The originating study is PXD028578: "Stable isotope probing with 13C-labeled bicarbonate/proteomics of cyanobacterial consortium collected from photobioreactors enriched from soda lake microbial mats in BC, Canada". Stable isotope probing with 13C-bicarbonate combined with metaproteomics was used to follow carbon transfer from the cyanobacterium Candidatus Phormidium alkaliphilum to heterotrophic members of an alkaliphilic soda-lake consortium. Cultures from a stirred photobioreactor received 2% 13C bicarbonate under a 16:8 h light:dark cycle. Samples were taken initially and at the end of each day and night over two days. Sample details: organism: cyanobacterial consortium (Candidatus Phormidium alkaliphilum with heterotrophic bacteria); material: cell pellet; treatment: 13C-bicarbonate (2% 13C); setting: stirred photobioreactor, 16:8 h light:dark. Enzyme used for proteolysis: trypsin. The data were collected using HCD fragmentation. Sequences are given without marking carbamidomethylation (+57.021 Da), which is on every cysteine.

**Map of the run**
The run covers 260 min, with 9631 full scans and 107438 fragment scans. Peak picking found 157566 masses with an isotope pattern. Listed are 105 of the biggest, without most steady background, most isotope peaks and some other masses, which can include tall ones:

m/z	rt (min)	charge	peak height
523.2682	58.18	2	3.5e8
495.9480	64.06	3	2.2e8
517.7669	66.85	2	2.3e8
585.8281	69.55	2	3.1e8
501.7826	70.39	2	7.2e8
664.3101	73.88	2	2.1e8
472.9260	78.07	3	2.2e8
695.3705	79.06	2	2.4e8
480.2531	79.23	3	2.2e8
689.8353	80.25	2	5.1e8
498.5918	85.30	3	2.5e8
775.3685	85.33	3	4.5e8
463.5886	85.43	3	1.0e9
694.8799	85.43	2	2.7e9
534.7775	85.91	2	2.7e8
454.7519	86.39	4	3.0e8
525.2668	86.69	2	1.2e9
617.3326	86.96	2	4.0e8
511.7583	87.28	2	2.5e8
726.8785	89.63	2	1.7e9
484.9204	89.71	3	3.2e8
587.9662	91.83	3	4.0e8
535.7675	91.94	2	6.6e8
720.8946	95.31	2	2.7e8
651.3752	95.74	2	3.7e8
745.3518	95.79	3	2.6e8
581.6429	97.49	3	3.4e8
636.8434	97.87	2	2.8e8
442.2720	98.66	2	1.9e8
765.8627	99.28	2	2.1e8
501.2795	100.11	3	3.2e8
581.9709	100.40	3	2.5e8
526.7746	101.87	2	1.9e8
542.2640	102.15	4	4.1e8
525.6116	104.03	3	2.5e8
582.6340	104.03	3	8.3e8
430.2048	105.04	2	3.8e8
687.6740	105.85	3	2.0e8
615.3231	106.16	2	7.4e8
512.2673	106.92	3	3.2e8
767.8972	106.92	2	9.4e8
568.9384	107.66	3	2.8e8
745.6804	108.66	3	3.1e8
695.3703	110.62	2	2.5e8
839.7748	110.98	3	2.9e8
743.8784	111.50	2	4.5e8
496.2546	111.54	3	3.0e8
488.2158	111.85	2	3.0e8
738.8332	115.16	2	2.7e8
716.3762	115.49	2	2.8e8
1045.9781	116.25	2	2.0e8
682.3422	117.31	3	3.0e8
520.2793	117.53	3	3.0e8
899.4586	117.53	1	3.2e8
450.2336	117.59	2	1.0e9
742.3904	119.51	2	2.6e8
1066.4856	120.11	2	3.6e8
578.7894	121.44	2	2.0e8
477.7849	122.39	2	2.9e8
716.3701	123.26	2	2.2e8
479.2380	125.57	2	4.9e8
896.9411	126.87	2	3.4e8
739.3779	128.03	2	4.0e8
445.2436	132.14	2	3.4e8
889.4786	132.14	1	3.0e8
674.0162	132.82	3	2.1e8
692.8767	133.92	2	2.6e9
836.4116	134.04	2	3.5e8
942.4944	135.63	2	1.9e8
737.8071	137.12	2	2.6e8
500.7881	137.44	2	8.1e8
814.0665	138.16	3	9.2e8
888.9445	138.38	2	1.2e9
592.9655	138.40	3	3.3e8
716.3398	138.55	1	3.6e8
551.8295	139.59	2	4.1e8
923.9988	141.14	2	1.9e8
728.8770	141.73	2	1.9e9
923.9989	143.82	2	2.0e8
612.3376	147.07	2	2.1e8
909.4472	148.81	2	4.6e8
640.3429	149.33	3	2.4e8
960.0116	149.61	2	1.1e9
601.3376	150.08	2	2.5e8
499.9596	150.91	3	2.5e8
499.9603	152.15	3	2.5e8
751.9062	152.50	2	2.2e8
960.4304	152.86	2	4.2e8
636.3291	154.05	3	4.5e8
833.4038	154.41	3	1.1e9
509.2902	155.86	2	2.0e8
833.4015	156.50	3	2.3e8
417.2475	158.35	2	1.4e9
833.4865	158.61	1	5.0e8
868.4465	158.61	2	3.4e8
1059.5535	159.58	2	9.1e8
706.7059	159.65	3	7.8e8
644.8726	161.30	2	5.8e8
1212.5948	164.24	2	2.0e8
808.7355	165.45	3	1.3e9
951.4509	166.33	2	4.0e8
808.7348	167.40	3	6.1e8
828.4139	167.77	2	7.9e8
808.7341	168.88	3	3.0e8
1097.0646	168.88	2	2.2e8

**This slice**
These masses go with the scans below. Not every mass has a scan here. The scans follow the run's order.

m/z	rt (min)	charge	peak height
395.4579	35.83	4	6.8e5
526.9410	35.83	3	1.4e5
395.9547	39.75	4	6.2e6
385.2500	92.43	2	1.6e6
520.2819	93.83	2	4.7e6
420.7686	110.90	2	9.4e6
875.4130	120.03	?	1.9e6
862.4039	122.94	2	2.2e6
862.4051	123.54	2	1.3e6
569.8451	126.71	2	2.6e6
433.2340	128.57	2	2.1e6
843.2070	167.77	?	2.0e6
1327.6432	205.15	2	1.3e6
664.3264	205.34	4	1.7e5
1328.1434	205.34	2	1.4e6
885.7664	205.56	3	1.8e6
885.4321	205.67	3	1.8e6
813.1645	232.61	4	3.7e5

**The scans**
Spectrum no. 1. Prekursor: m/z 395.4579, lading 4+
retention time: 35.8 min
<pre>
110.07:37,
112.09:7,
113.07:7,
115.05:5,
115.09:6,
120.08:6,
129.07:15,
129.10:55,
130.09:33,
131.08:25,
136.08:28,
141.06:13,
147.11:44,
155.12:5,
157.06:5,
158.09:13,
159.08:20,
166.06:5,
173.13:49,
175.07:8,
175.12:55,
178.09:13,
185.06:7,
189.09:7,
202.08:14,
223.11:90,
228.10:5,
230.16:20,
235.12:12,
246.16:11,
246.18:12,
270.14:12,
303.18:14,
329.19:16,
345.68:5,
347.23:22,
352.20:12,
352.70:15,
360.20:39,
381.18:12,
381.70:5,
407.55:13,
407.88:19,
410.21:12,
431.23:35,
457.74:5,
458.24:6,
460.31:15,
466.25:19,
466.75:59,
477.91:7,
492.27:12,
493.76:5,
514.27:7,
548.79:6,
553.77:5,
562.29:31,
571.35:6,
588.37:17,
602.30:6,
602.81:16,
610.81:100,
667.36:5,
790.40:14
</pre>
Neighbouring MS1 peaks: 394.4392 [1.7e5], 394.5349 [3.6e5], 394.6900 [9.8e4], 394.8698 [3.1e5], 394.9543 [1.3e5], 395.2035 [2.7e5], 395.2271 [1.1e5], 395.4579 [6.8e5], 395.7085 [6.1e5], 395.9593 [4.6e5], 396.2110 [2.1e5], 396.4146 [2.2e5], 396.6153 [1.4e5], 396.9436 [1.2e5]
What each peak is: H immonium (110.07), R-NH3 immonium (112.09), a2 (131.08), b2-H2O (141.06), y1-NH3 (158.09), b2 (159.08), y1 (175.12), b3-H2O (228.10), y2 (246.16), y3 (303.18), y4 (360.20), y12^3+ (407.55), y5 (431.23), y10^2+ (493.76), y11-NH3^2+ (553.77), y11^2+ (562.29), y12-NH3^2+ (602.30), y12^2+ (610.81), y13^2+ (667.36)
Possible peptides:
  ASSIPHRVNGEAGGAR 99%

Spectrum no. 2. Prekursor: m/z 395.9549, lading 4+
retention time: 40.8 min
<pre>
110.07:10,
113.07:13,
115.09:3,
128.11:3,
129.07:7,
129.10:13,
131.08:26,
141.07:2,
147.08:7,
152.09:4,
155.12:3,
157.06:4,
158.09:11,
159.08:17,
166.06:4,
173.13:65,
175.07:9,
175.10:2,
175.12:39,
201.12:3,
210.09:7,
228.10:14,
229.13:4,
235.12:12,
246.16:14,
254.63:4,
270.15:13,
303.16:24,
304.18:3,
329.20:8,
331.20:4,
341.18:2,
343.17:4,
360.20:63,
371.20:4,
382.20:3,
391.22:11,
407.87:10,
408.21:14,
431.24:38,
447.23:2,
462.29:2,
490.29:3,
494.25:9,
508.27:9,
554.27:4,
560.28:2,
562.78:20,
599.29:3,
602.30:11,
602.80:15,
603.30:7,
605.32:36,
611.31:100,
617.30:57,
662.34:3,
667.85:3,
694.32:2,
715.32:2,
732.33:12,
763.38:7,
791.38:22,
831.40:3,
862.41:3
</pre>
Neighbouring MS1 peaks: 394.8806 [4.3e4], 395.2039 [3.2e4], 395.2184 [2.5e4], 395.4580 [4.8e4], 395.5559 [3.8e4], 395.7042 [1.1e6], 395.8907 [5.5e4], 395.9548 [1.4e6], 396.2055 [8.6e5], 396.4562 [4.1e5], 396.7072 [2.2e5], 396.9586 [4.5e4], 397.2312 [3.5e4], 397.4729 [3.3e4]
What each peak is: H immonium (110.07), internal AG (129.07), a2 (131.08), b2-H2O (141.07), internal SS-CO (147.08), y3^2+ (152.09), internal SS-H2O (157.06), y1-NH3 (158.09), b2 (159.08), internal SI-CO (173.13), internal SS (175.07), y1 (175.12), internal SI (201.12), b3-H2O (228.10), y2-NH3 (229.13), internal PH (235.12), y2 (246.16), b4-H2O (341.18), y4-NH3 (343.17), y4 (360.20), internal RVN[Deamidated] (371.20), internal PHR (391.22), y12^3+ (407.87), y12^3+ iso1 (408.21), y5 (431.24), internal PHRV (490.29), y10^2+ (494.25), internal HRVN[Deamidated] (508.27), y11-NH3^2+ (554.27), y6 (560.28), y11^2+ (562.78), y7-H2O (599.29), internal PHRVN[Deamidated] (605.32), y12^2+ (611.31), y7 (617.30), internal PHRVN[Deamidated]G (662.34), y13^2+ (667.85), y8 (732.33), y9 (831.40)
Possible peptides:
  ASSIPHRVN[Deamidated]GEAGGAR picked at isotope +1 90%

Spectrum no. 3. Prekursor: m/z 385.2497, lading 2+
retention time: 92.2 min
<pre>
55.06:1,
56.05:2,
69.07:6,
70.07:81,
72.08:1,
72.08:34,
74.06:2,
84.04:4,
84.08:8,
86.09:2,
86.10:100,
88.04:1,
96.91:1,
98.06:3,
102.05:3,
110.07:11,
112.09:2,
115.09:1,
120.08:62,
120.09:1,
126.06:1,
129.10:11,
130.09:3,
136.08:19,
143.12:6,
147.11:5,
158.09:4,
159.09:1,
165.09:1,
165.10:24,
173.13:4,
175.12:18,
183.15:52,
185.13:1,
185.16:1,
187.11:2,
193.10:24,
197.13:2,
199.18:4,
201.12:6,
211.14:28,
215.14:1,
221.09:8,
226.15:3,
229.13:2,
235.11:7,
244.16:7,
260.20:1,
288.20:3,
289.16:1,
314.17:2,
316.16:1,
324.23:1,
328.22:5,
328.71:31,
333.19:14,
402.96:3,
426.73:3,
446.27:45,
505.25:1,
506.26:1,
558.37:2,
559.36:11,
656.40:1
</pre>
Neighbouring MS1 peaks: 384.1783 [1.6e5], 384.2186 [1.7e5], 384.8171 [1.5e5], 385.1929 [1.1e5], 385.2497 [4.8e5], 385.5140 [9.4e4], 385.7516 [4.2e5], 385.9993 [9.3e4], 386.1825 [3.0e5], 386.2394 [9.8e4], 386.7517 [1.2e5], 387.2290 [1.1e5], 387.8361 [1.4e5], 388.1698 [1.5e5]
What each peak is: P immonium (70.07), L/I immonium (86.10), R-NH3 immonium (112.09), y1-NH3 (158.09), internal IS-CO (173.13), y1 (175.12), a2 (183.15), internal IS (201.12), b2 (211.14), y3-NH3 (316.16), b3 (324.23), y6^2+ (328.71), y3 (333.19), y4 (446.27), y5 (559.36), y6 (656.40)
Possible peptides:
  IPIISAR 99%

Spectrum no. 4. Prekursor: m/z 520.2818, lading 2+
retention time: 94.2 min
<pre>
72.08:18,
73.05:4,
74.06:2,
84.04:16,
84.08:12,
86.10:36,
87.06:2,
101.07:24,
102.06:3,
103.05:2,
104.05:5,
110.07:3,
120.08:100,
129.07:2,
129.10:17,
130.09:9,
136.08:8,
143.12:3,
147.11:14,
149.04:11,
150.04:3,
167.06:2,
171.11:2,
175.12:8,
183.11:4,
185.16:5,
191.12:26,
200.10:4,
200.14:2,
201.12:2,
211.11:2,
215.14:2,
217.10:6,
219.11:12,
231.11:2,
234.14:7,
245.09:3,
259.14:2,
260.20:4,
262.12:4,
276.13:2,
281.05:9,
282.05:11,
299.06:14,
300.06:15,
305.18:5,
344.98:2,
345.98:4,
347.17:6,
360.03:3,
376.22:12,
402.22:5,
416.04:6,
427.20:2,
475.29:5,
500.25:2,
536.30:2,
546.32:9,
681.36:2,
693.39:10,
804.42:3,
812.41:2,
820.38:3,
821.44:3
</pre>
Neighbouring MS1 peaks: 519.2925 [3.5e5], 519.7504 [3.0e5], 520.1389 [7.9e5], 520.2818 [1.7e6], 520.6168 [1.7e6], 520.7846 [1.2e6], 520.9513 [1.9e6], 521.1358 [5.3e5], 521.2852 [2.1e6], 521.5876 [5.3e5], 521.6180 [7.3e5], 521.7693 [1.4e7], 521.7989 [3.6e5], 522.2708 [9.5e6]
What each peak is: V immonium (72.08), Q-NH3 immonium (84.04), K-NH3 immonium (84.08), Q immonium (101.07), F immonium (120.08), y1-H2O (129.10), y1-NH3 (130.09), internal AV-CO (143.12), y1 (147.11), internal AV (171.11), a2 (191.12), internal AQ (200.10), b2 (219.11), y2 (234.14), internal QF (276.13), y3 (305.18), b3 (347.17), y4 (376.22), y8-H2O^2+ (402.22), y5 (475.29), y6 (546.32), y7 (693.39), y8-NH3 (804.42)
Possible peptides:
  FAQFAVAASK 99%

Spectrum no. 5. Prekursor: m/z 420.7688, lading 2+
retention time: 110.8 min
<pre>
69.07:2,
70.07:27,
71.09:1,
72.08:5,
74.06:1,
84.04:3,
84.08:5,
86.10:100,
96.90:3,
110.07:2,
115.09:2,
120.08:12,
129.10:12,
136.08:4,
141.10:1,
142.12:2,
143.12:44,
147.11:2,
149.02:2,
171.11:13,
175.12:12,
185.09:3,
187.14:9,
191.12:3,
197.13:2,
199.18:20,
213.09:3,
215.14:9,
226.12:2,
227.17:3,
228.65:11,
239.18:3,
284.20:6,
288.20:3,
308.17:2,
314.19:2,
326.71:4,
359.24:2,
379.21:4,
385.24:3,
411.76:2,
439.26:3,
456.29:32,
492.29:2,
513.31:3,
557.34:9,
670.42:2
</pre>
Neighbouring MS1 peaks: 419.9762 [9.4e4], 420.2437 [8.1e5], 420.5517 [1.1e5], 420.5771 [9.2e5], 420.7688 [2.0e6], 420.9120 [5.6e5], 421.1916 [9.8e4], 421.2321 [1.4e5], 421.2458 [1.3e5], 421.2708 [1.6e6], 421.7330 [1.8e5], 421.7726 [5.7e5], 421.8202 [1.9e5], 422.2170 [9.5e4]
What each peak is: P immonium (70.07), T immonium (74.06), L/I immonium (86.10), a2 (143.12), b2 (171.11), y1 (175.12), internal LT-CO (187.14), internal LT-H2O (197.13), internal LL-CO (199.18), internal LT (215.14), internal LL (227.17), y4^2+ (228.65), b3 (284.20), y2 (288.20), y6-H2O^2+ (326.71), y3 (359.24), b4 (385.24), parent-H2O^2+ (411.76), y4-NH3 (439.26), y4 (456.29), y5 (557.34), y6 (670.42)
Possible peptides:
  GLLTPALR 99%

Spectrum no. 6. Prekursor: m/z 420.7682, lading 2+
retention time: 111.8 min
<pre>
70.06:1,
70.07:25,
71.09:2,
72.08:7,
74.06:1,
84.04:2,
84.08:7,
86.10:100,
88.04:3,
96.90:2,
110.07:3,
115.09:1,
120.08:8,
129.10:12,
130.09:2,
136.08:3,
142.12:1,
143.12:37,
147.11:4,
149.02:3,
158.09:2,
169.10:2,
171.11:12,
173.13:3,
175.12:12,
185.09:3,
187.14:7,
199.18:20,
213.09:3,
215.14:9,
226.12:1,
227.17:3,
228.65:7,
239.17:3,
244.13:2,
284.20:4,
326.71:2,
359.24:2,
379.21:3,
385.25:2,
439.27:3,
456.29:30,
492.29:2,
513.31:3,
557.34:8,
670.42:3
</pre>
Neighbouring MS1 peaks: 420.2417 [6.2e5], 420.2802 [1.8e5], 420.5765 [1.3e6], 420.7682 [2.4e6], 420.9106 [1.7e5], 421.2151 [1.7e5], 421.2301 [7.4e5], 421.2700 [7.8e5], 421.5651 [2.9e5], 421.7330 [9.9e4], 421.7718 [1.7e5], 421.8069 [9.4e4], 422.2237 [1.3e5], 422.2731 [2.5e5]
Same precursor as scan 5. Recurring here: scan 5's b3, b4, y1, y3, y4, y4^2+, y5 and y6.
What each peak is: P immonium (70.07), T immonium (74.06), L/I immonium (86.10), a2 (143.12), y1-NH3 (158.09), internal PA (169.10), b2 (171.11), y1 (175.12), internal LT-CO (187.14), internal LL-CO (199.18), internal LT (215.14), internal LL (227.17), y4^2+ (228.65), b3 (284.20), y6-H2O^2+ (326.71), y3 (359.24), b4 (385.25), y4-NH3 (439.27), y4 (456.29), y5 (557.34), y6 (670.42)
Possible peptides:
  GLLTPALR 99%

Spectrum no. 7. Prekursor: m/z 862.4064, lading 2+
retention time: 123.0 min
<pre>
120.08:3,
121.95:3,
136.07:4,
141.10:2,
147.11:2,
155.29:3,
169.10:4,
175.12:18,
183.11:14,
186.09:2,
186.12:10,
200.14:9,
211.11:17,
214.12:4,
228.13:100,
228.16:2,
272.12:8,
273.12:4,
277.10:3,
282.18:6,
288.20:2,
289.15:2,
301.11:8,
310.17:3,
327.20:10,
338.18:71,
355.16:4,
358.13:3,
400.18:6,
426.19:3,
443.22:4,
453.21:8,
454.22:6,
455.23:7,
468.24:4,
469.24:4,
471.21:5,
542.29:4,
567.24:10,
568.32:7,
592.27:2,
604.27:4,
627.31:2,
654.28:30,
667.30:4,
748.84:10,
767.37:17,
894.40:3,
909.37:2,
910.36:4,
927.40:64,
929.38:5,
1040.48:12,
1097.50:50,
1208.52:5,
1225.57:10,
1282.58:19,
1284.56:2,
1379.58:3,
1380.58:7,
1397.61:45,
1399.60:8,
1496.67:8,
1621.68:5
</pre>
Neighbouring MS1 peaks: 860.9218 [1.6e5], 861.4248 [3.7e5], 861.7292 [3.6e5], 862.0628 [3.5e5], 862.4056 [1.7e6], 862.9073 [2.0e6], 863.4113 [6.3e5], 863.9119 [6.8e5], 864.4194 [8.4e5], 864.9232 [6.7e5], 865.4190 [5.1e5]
What each peak is: Y immonium (136.07), y1 (175.12), internal GQ (186.09), internal NV-CO (186.12), a2 (200.14), b2-NH3 (211.11), internal NV (214.12), b2 (228.13), internal VN[Deamidated]G (272.12), internal N[Deamidated]GQ (301.11), b3-NH3 (310.17), b3 (327.20), y2 (338.18), internal N[Deamidated]GQG (358.13), internal VN[Deamidated]GQ (400.18), y3 (453.21), b6 (627.31), y5 (654.28), b7-NH3 (667.30), y13^2+ (748.84), y6 (767.37), y7 (927.40), y8 (1040.48), y9 (1097.50), y10 (1225.57), y11 (1282.58), y12-NH3 (1380.58), y12 (1397.61), y13 (1496.67)
Possible peptides:
  LNVN[Deamidated]GQGICLSNDYR 99%

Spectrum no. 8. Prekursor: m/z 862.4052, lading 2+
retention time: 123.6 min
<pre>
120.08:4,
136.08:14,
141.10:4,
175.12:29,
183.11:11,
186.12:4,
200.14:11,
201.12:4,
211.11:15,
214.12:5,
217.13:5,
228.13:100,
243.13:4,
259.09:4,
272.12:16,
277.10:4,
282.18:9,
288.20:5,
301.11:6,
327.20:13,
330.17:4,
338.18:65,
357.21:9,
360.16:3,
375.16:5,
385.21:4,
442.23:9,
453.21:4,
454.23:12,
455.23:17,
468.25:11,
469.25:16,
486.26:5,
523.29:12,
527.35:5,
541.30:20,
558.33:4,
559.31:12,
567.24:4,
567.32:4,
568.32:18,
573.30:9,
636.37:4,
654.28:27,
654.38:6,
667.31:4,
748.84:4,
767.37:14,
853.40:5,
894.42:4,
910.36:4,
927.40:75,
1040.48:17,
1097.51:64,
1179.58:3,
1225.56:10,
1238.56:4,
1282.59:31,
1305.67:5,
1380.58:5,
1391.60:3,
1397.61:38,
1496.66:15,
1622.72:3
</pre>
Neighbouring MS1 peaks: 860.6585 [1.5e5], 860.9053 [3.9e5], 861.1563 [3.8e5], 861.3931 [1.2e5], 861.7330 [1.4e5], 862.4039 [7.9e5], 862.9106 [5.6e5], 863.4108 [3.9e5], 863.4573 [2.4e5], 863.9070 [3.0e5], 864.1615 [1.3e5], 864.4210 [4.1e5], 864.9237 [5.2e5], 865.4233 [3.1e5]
Same precursor as scan 7. Recurring here: scan 7's y7, y8, y9, y10, y11, y12, y13 and y13^2+.
What each peak is: Y immonium (136.08), y1 (175.12), internal LS-H2O (183.11), internal NV-CO (186.12), a2 (200.14), internal LS (201.12), b2-NH3 (211.11), internal NV (214.12), b2 (228.13), internal VN[Deamidated]G (272.12), internal N[Deamidated]GQ (301.11), b3 (327.20), y2 (338.18), b4 (442.23), y3 (453.21), y4 (567.24), y5 (654.28), b7-NH3 (667.31), y13^2+ (748.84), y6 (767.37), parent-H2O^2+ (853.40), y7-NH3 (910.36), y7 (927.40), y8 (1040.48), y9 (1097.51), y10 (1225.56), y11 (1282.59), y12-NH3 (1380.58), y12 (1397.61), y13 (1496.66)
Possible peptides:
  LNVN[Deamidated]GQGICLSNDYR 99%

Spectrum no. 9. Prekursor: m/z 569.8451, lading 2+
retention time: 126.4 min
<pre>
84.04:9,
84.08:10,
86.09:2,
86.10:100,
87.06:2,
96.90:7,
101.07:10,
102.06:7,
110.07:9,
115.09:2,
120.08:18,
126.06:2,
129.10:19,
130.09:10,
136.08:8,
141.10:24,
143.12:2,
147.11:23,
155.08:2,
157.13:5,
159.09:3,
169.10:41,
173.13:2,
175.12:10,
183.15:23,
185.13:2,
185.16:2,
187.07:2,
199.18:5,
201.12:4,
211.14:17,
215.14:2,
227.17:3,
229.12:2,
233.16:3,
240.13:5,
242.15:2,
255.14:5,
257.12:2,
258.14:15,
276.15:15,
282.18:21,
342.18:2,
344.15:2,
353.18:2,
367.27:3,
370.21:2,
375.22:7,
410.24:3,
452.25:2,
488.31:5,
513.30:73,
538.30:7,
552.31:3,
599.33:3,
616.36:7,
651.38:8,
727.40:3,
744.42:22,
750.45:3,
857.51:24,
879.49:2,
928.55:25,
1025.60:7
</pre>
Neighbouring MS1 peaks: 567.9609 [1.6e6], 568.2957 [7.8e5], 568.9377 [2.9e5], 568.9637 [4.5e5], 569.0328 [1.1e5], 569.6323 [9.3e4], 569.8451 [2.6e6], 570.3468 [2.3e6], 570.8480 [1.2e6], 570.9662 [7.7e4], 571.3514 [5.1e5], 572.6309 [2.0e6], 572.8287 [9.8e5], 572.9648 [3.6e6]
What each peak is: E-H2O immonium (84.04), K-NH3 immonium (84.08), L/I immonium (86.10), Q immonium (101.07), E immonium (102.06), y1-H2O (129.10), y1-NH3 (130.09), internal PA-CO (141.10), y1 (147.11), internal AI-CO (157.13), internal PA (169.10), a2 (183.15), internal AI (185.13), internal VE-CO (201.12), b2 (211.14), internal VE (229.12), internal IQ (242.15), internal QQ (257.12), y2-H2O (258.14), y2 (276.15), b3 (282.18), internal IQQ (370.21), y3 (375.22), internal PAIQ (410.24), y4 (488.31), y9^2+ (513.30), internal PAIQQ (538.30), y5-NH3 (599.33), y5 (616.36), b6 (651.38), y6-NH3 (727.40), y6 (744.42), y7 (857.51), y8 (928.55), y9 (1025.60)
Possible peptides:
  IPAIQQLVEK 99%

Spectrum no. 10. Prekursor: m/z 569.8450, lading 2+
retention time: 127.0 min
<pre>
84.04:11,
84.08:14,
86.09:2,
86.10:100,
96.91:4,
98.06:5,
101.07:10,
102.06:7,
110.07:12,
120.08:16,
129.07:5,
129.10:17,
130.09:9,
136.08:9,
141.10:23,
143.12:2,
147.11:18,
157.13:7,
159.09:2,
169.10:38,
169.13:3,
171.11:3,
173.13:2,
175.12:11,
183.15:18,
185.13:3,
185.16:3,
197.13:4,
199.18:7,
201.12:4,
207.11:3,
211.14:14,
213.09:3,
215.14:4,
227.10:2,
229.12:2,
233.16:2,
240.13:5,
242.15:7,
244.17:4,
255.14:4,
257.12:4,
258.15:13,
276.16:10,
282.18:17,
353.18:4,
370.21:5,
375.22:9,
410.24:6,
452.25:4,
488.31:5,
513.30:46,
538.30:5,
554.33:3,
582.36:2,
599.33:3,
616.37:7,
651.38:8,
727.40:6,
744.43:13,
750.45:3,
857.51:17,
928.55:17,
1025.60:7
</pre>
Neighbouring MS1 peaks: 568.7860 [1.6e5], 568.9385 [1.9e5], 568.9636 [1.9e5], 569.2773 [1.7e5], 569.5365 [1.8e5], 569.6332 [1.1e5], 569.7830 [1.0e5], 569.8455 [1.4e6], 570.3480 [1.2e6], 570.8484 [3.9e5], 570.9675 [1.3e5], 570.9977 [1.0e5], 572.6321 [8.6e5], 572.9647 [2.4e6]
Same precursor as scan 9. Recurring here: scan 9's y3, y4, y5, y6, y7, y8, y9 and y9^2+.
What each peak is: E-H2O immonium (84.04), K-NH3 immonium (84.08), L/I immonium (86.10), Q immonium (101.07), E immonium (102.06), y1-H2O (129.10), y1-NH3 (130.09), internal PA-CO (141.10), y1 (147.11), internal AI-CO (157.13), internal PA (169.10), a2 (183.15), internal AI (185.13), internal VE-CO (201.12), b2 (211.14), internal VE (229.12), internal IQ (242.15), internal QQ (257.12), y2-H2O (258.15), y2 (276.16), b3 (282.18), internal IQQ (370.21), y3 (375.22), internal PAIQ (410.24), y4 (488.31), y9^2+ (513.30), internal PAIQQ (538.30), y5 (616.37), b6 (651.38), y6-NH3 (727.40), y6 (744.43), y7 (857.51), y8 (928.55), y9 (1025.60)
Possible peptides:
  IPAIQQLVEK 99%

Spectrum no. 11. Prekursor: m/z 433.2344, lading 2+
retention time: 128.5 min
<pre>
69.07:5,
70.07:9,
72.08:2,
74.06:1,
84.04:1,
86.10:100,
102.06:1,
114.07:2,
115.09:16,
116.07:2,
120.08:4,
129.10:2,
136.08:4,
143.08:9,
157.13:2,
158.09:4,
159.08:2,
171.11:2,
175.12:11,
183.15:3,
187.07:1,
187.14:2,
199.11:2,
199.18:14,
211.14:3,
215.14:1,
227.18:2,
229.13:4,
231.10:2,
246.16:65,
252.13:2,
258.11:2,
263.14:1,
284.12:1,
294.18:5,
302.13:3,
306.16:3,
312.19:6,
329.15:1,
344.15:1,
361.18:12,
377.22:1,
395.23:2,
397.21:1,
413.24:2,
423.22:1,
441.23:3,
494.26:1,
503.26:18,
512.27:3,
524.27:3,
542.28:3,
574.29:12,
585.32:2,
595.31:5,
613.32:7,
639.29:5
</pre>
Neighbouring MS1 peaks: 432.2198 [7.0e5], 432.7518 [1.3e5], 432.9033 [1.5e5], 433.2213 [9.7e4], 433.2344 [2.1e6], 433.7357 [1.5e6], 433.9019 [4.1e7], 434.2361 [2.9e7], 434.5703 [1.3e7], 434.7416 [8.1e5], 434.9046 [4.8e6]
What each peak is: E-H2O immonium (84.04), L/I immonium (86.10), E immonium (102.06), F immonium (120.08), y1-NH3 (158.09), y1 (175.12), a2 (199.18), b2 (227.18), y2 (306.16), y5 (639.29)
Possible peptides:
  LLGFEMR 90%

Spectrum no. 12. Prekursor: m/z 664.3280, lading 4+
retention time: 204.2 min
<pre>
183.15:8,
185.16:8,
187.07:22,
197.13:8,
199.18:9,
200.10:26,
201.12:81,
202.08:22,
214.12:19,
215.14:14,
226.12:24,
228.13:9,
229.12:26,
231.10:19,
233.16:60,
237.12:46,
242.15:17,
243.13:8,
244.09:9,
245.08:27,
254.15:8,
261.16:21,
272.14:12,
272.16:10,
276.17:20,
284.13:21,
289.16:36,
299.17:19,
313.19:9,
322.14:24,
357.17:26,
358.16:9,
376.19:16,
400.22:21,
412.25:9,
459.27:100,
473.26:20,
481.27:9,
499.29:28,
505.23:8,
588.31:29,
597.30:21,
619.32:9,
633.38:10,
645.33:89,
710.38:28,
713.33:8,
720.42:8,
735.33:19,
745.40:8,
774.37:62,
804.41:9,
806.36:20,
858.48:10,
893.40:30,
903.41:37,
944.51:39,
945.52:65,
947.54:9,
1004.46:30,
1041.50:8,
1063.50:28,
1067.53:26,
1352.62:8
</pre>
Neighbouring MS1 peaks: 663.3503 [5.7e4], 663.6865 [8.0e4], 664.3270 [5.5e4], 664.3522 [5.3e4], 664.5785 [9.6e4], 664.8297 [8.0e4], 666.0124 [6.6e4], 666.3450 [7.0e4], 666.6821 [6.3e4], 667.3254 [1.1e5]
What each peak is: b2 (201.12), internal GEG (244.09), b3-H2O (254.15), y2-NH3 (272.14), b3 (272.16), y2 (289.16), internal AQV (299.17), internal IAQ (313.19), internal GEGI (357.17), b4 (400.22), internal IAQV (412.25), y4 (459.27), b5-H2O (481.27), b5 (499.29), y5 (588.31), y6 (645.33), y7 (774.37), y8 (903.41), y9 (1004.46)
Possible peptides:
  SIAQVLKDEGFISDFTEEGEGINR 90%

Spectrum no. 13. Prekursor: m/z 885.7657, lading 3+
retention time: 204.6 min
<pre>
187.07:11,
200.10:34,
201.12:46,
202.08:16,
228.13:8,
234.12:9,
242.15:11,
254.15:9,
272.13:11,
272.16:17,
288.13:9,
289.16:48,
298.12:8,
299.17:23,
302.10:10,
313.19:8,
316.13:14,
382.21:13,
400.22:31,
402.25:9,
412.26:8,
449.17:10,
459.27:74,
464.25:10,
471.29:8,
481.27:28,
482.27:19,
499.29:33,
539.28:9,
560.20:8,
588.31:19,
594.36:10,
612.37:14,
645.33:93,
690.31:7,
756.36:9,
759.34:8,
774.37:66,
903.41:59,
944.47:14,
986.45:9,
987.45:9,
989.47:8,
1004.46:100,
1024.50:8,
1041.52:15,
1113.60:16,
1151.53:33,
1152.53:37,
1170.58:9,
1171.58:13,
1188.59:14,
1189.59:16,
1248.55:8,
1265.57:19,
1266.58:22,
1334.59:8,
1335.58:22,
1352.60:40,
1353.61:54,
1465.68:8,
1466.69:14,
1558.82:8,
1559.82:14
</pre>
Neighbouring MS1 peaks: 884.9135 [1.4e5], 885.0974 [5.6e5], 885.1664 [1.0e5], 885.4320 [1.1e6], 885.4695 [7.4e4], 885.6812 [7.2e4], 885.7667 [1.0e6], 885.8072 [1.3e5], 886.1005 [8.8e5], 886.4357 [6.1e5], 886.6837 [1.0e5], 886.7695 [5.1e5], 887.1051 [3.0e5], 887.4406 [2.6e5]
What each peak is: no ion series assigned
Possible peptides: no peptide assigned

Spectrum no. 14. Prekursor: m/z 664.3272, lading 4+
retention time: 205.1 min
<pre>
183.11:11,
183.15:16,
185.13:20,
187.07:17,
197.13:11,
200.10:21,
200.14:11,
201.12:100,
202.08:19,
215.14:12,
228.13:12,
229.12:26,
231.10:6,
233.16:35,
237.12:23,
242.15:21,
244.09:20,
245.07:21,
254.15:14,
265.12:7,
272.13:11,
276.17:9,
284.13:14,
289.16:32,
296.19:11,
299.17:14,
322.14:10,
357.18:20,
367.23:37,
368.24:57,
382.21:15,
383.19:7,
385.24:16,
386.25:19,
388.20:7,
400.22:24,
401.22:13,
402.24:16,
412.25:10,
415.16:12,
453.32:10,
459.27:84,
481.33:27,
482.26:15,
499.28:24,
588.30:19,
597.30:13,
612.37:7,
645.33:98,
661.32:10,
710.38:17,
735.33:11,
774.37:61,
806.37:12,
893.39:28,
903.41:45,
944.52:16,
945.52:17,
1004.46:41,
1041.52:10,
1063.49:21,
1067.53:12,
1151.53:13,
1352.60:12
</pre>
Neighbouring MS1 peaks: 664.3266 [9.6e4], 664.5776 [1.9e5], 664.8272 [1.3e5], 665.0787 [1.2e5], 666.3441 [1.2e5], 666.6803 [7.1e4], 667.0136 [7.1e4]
The same precursor as scan 12. Shared peaks include that scan's b5, y2, y4, y5, y6, y7, y8 and y9.
What each peak is: b2-H2O (183.11), internal IA (185.13), internal EG (187.07), internal AQ (200.10), internal QV-CO (200.14), b2 (201.12), internal QV (228.13), internal TE (231.10), internal GEG (244.09), internal DE (245.07), b3-H2O (254.15), y2-NH3 (272.13), y2 (289.16), internal AQV (299.17), internal GEGI (357.18), b4-H2O (382.21), b4-NH3 (383.19), b4 (400.22), y3 (402.24), internal IAQV (412.25), y4 (459.27), b5-NH3 (482.26), b5 (499.28), y5 (588.30), b6 (612.37), y6 (645.33), y7 (774.37), y8 (903.41), y9 (1004.46), y10 (1151.53)
Possible peptides:
  SIAQVLKDEGFISDFTEEGEGINR 99%

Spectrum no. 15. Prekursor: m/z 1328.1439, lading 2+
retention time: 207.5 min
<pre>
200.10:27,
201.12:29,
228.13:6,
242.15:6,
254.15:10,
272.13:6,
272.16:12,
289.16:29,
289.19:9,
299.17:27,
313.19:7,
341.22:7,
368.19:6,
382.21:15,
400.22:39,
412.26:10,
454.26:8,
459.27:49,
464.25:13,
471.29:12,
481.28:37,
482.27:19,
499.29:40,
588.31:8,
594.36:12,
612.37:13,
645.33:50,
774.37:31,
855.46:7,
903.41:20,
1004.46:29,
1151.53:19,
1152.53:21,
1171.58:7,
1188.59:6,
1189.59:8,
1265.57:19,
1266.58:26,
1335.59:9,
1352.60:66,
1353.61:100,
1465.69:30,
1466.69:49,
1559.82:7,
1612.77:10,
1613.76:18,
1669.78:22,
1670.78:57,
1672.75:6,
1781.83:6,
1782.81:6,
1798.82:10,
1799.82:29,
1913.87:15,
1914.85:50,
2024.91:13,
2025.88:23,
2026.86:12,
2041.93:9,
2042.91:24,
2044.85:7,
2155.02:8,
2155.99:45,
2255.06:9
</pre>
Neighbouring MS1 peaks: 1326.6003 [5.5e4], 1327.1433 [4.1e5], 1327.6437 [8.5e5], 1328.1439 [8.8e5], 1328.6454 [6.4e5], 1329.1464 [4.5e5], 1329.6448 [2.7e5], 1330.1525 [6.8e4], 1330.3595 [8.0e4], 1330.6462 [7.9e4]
What each peak is: internal AQ (200.10), b2 (201.12), internal QV (228.13), b3-H2O (254.15), y2-NH3 (272.13), b3 (272.16), y2 (289.16), internal AQV (299.17), internal IAQ (313.19), internal QVL (341.22), b4-H2O (382.21), b4 (400.22), internal IAQV (412.26), y4 (459.27), a5 (471.29), b5-H2O (481.28), b5 (499.29), y5 (588.31), b6-H2O (594.36), b6 (612.37), y6 (645.33), y7 (774.37), y8 (903.41), y9 (1004.46), y10 (1151.53), y10 iso1 (1152.53), y12-H2O (1335.59), y12 (1353.61), y13 (1466.69), y14 (1613.76), y15 (1670.78), y16 (1799.82), y17 (1914.85), y18-H2O (2024.91), y18-NH3 (2025.88), y18 (2042.91), y19 (2155.99), y20 (2255.06)
Possible peptides:
  SIAQVLKDEGFISDFTEEGEGINR picked at isotope +1 75%

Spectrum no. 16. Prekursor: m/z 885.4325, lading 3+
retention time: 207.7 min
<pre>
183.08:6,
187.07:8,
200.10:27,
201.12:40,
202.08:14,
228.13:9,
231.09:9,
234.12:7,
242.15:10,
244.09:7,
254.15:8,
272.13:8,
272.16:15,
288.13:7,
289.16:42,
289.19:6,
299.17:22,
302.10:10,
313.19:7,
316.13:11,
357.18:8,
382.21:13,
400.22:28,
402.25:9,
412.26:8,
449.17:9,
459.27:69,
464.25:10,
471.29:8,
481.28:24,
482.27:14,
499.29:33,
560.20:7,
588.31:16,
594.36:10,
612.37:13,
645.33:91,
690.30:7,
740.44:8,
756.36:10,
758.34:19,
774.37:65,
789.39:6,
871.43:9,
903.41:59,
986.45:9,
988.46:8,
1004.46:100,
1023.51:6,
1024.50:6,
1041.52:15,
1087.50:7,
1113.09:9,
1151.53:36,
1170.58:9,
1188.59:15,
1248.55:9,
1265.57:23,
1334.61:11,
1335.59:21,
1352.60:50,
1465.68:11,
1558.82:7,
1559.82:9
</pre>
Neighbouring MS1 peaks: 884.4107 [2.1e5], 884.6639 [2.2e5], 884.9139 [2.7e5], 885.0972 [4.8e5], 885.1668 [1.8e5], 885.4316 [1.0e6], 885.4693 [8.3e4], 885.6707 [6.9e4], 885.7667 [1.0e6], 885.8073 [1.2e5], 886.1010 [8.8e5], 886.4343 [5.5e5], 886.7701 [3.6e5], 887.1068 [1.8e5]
The same neutral mass as scan 14, at another charge, but 3 min later. Shared peaks include that scan's y3, y4, y5, y6, y7, y8, y9 and y10.
What each peak is: internal EG (187.07), internal AQ (200.10), b2 (201.12), internal QV (228.13), internal GEG (244.09), b3-H2O (254.15), y2-NH3 (272.13), b3 (272.16), y2 (289.16), internal AQV (299.17), internal DEG (302.10), internal IAQ (313.19), internal GEGI (357.18), b4-H2O (382.21), b4 (400.22), y3 (402.25), internal DEGF (449.17), y4 (459.27), a5 (471.29), b5-H2O (481.28), b5 (499.29), y5 (588.31), b6-H2O (594.36), b6 (612.37), y6 (645.33), y7-H2O (756.36), y7 (774.37), y8 (903.41), y9-H2O (986.45), y9 (1004.46), y10 (1151.53), y11-H2O (1248.55), y12-H2O (1335.59)
Possible peptides:
  SIAQVLKDEGFISDFTEEGEGINR 99%

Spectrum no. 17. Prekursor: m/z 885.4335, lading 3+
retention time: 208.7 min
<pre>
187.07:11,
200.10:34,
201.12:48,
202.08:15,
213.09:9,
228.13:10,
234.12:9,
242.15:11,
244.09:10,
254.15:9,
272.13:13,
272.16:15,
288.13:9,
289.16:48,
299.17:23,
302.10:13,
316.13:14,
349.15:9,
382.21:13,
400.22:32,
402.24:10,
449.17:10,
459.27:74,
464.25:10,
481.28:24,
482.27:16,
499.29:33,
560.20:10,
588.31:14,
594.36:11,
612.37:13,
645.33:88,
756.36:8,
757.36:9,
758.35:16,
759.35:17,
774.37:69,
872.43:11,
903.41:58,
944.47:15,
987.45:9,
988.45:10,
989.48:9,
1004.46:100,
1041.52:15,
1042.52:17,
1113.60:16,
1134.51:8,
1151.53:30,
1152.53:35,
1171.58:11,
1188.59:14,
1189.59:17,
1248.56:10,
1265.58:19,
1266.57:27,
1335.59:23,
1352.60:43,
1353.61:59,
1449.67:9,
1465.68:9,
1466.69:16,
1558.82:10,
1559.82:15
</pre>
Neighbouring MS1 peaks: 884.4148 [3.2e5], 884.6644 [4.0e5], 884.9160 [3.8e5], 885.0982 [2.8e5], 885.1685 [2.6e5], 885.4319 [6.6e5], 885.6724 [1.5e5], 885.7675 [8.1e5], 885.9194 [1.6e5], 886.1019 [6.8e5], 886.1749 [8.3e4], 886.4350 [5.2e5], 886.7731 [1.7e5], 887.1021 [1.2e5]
The same neutral mass as scan 14, at another charge, but 4 min later. Recurring here: that scan's y3, y4, y5, y6, y7, y8, y9 and y10.
What each peak is: internal EG (187.07), internal AQ (200.10), b2 (201.12), internal QV (228.13), internal GEG (244.09), b3-H2O (254.15), y2-NH3 (272.13), b3 (272.16), y2 (289.16), internal AQV (299.17), internal DEG (302.10), b4-H2O (382.21), b4 (400.22), y3 (402.24), internal DEGF (449.17), y4 (459.27), b5-H2O (481.28), b5-NH3 (482.27), b5 (499.29), y5 (588.31), b6-H2O (594.36), b6 (612.37), y6 (645.33), y7-H2O (756.36), y7 (774.37), y8 (903.41), y9-NH3 (987.45), y9-NH3 iso1 (988.45), y9 (1004.46), y10-NH3 (1134.51), y10 (1151.53), y10 iso1 (1152.53), y11-H2O (1248.56), y12-H2O (1335.59)
Possible peptides:
  SIAQVLKDEGFISDFTEEGEGINR 99%

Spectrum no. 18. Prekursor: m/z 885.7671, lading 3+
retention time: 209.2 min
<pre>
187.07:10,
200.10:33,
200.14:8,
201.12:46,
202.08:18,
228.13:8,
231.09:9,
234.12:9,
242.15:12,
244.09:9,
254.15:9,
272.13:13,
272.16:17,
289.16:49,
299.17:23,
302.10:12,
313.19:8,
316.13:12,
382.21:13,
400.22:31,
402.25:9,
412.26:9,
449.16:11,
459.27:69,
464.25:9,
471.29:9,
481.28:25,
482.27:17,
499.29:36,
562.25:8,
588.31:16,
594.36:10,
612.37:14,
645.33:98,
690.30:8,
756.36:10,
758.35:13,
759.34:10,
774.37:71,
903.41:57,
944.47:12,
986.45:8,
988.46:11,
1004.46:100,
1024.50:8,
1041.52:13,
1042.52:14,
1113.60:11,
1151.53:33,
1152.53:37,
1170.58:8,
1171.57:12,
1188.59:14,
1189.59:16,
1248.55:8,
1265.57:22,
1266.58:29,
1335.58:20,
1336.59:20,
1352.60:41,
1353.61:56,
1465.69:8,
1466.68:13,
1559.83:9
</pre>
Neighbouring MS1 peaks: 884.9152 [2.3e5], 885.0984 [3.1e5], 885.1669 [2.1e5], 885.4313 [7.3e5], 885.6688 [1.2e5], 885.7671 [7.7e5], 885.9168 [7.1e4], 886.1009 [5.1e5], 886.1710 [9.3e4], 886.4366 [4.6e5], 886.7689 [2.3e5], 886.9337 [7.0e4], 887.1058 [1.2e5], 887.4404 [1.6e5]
What each peak is: no ion series assigned
Possible peptides: unknown

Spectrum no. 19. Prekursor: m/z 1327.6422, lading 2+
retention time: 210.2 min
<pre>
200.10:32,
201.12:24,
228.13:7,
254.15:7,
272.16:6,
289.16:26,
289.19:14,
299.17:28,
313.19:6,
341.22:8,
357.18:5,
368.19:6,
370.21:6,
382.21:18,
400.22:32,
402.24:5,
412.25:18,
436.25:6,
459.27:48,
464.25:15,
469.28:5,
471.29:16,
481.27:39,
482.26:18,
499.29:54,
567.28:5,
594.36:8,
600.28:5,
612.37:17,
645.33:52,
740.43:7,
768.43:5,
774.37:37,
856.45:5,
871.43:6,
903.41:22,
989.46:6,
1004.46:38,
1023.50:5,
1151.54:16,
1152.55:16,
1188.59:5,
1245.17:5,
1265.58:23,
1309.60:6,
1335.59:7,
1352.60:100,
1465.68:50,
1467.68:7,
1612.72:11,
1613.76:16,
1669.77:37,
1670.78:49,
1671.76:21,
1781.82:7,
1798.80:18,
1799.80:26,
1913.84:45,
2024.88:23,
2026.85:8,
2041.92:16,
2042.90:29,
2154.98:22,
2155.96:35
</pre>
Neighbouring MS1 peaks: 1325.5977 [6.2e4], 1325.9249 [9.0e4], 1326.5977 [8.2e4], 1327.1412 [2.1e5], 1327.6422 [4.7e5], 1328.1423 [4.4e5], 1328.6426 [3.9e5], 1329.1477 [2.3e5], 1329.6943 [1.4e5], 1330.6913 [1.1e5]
The same neutral mass as scan 16, at another charge, but 3 min later. Recurring here: that scan's y2, y3, y4, y6, y7, y8, y9 and y10.
What each peak is: internal AQ (200.10), b2 (201.12), internal QV (228.13), b3-H2O (254.15), b3 (272.16), y2 (289.16), internal AQV (299.17), internal IAQ (313.19), internal QVL (341.22), internal GEGI (357.18), b4-H2O (382.21), b4 (400.22), y3 (402.24), internal IAQV (412.25), y4 (459.27), a5 (471.29), b5-H2O (481.27), b5-NH3 (482.26), b5 (499.29), b6-H2O (594.36), b6 (612.37), y6 (645.33), y7 (774.37), y8 (903.41), y9 (1004.46), y10 (1151.54), y10 iso1 (1152.55), y12-H2O (1335.59), y16 (1799.80)
Possible peptides:
  SIAQVLKDEGFISDFTEEGEGINR 90%

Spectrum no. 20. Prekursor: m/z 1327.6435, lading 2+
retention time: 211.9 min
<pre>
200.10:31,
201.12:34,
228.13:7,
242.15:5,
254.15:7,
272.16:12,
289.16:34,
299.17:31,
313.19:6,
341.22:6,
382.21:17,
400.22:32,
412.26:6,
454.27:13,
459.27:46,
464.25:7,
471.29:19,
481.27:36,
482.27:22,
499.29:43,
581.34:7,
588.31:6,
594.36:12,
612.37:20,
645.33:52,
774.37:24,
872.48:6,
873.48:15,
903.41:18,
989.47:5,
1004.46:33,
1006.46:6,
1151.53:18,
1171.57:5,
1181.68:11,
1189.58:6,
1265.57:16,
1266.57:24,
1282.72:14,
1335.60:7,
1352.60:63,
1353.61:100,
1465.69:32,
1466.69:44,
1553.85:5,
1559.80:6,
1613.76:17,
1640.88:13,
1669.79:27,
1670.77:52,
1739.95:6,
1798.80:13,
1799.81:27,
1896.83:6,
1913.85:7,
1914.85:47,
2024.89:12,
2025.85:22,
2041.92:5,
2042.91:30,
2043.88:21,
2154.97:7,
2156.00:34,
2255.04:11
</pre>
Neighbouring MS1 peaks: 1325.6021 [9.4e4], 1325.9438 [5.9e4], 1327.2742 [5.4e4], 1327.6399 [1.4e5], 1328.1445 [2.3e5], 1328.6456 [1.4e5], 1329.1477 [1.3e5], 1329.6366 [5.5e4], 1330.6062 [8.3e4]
The same precursor as scan 19, but 2 min later. The peaks in common include that scan's y2, y4, y6, y7, y8, y9, y10 and y16.
What each peak is: internal AQ (200.10), b2 (201.12), internal QV (228.13), b3-H2O (254.15), b3 (272.16), y2 (289.16), internal AQV (299.17), internal IAQ (313.19), internal QVL (341.22), b4-H2O (382.21), b4 (400.22), internal IAQV (412.26), y4 (459.27), a5 (471.29), b5-H2O (481.27), b5-NH3 (482.27), b5 (499.29), y5 (588.31), b6-H2O (594.36), b6 (612.37), y6 (645.33), y7 (774.37), y8 (903.41), y9 (1004.46), y10 (1151.53), y11 (1266.57), y12-H2O (1335.60), y12 (1353.61), y13 (1466.69), y14 (1613.76), y15 (1670.77), y16 (1799.81), y17-H2O (1896.83), y17 (1914.85), y18-H2O (2024.89), y18 (2042.91), y19 (2156.00), y20 (2255.04)
Possible peptides:
  SIAQVLKDEGFISDFTEEGEGINR 90%

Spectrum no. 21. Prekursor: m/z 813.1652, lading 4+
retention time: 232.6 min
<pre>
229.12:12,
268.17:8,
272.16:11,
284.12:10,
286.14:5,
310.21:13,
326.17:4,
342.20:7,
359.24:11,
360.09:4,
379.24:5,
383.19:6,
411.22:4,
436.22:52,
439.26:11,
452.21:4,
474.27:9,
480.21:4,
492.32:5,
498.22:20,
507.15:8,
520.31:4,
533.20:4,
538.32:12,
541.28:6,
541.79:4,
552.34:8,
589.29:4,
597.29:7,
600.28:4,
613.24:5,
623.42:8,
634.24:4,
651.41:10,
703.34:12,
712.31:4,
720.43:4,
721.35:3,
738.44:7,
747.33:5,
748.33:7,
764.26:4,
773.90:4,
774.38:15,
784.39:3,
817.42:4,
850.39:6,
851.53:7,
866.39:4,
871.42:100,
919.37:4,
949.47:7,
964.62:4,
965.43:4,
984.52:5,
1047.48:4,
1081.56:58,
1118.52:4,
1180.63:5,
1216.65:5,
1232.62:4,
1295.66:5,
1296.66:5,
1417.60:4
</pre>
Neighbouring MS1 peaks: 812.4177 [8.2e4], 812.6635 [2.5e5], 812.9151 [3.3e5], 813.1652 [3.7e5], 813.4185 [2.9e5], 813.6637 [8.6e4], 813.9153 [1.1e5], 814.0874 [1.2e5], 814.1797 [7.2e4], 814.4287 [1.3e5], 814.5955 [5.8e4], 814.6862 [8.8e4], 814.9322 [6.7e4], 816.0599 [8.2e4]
What each peak is: internal LD (229.12), internal GIP (268.17), internal VPI (310.21), y3 (359.24), internal PIPA (379.24), internal PDVV (411.22), y8^2+ (436.22), y4 (474.27), y10^2+ (541.28), y5 (589.29), y6 (703.34), y7 (774.38), y8 (871.42), y9 (984.52), y10 (1081.56), y11 (1180.63), y12 (1295.66), y12 iso1 (1296.66)
Possible peptides:
  LGIPIIAM[Oxidation]LDTNCDPDVVDVPIPANDDAIR picked at isotope +1 80%

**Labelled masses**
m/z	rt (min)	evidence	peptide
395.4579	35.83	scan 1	ASSIPHRVNGEAGGAR
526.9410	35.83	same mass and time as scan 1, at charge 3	ASSIPHRVNGEAGGAR
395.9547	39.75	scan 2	ASSIPHRVN[Deamidated]GEAGGAR picked at isotope +1
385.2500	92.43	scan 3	IPIISAR
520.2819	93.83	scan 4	FAQFAVAASK
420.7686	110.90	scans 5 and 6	GLLTPALR
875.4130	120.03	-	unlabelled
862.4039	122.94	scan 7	LNVN[Deamidated]GQGICLSNDYR
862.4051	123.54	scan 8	LNVN[Deamidated]GQGICLSNDYR
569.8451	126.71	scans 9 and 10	IPAIQQLVEK
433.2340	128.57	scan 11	LLGFEMR
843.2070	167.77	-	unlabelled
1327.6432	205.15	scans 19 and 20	SIAQVLKDEGFISDFTEEGEGINR
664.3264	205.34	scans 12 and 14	SIAQVLKDEGFISDFTEEGEGINR
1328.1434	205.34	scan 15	SIAQVLKDEGFISDFTEEGEGINR picked at isotope +1 (uncertain)
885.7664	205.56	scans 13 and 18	unlabelled
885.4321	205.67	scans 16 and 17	SIAQVLKDEGFISDFTEEGEGINR
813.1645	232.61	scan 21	LGIPIIAM[Oxidation]LDTNCDPDVVDVPIPANDDAIR picked at isotope +1 (uncertain)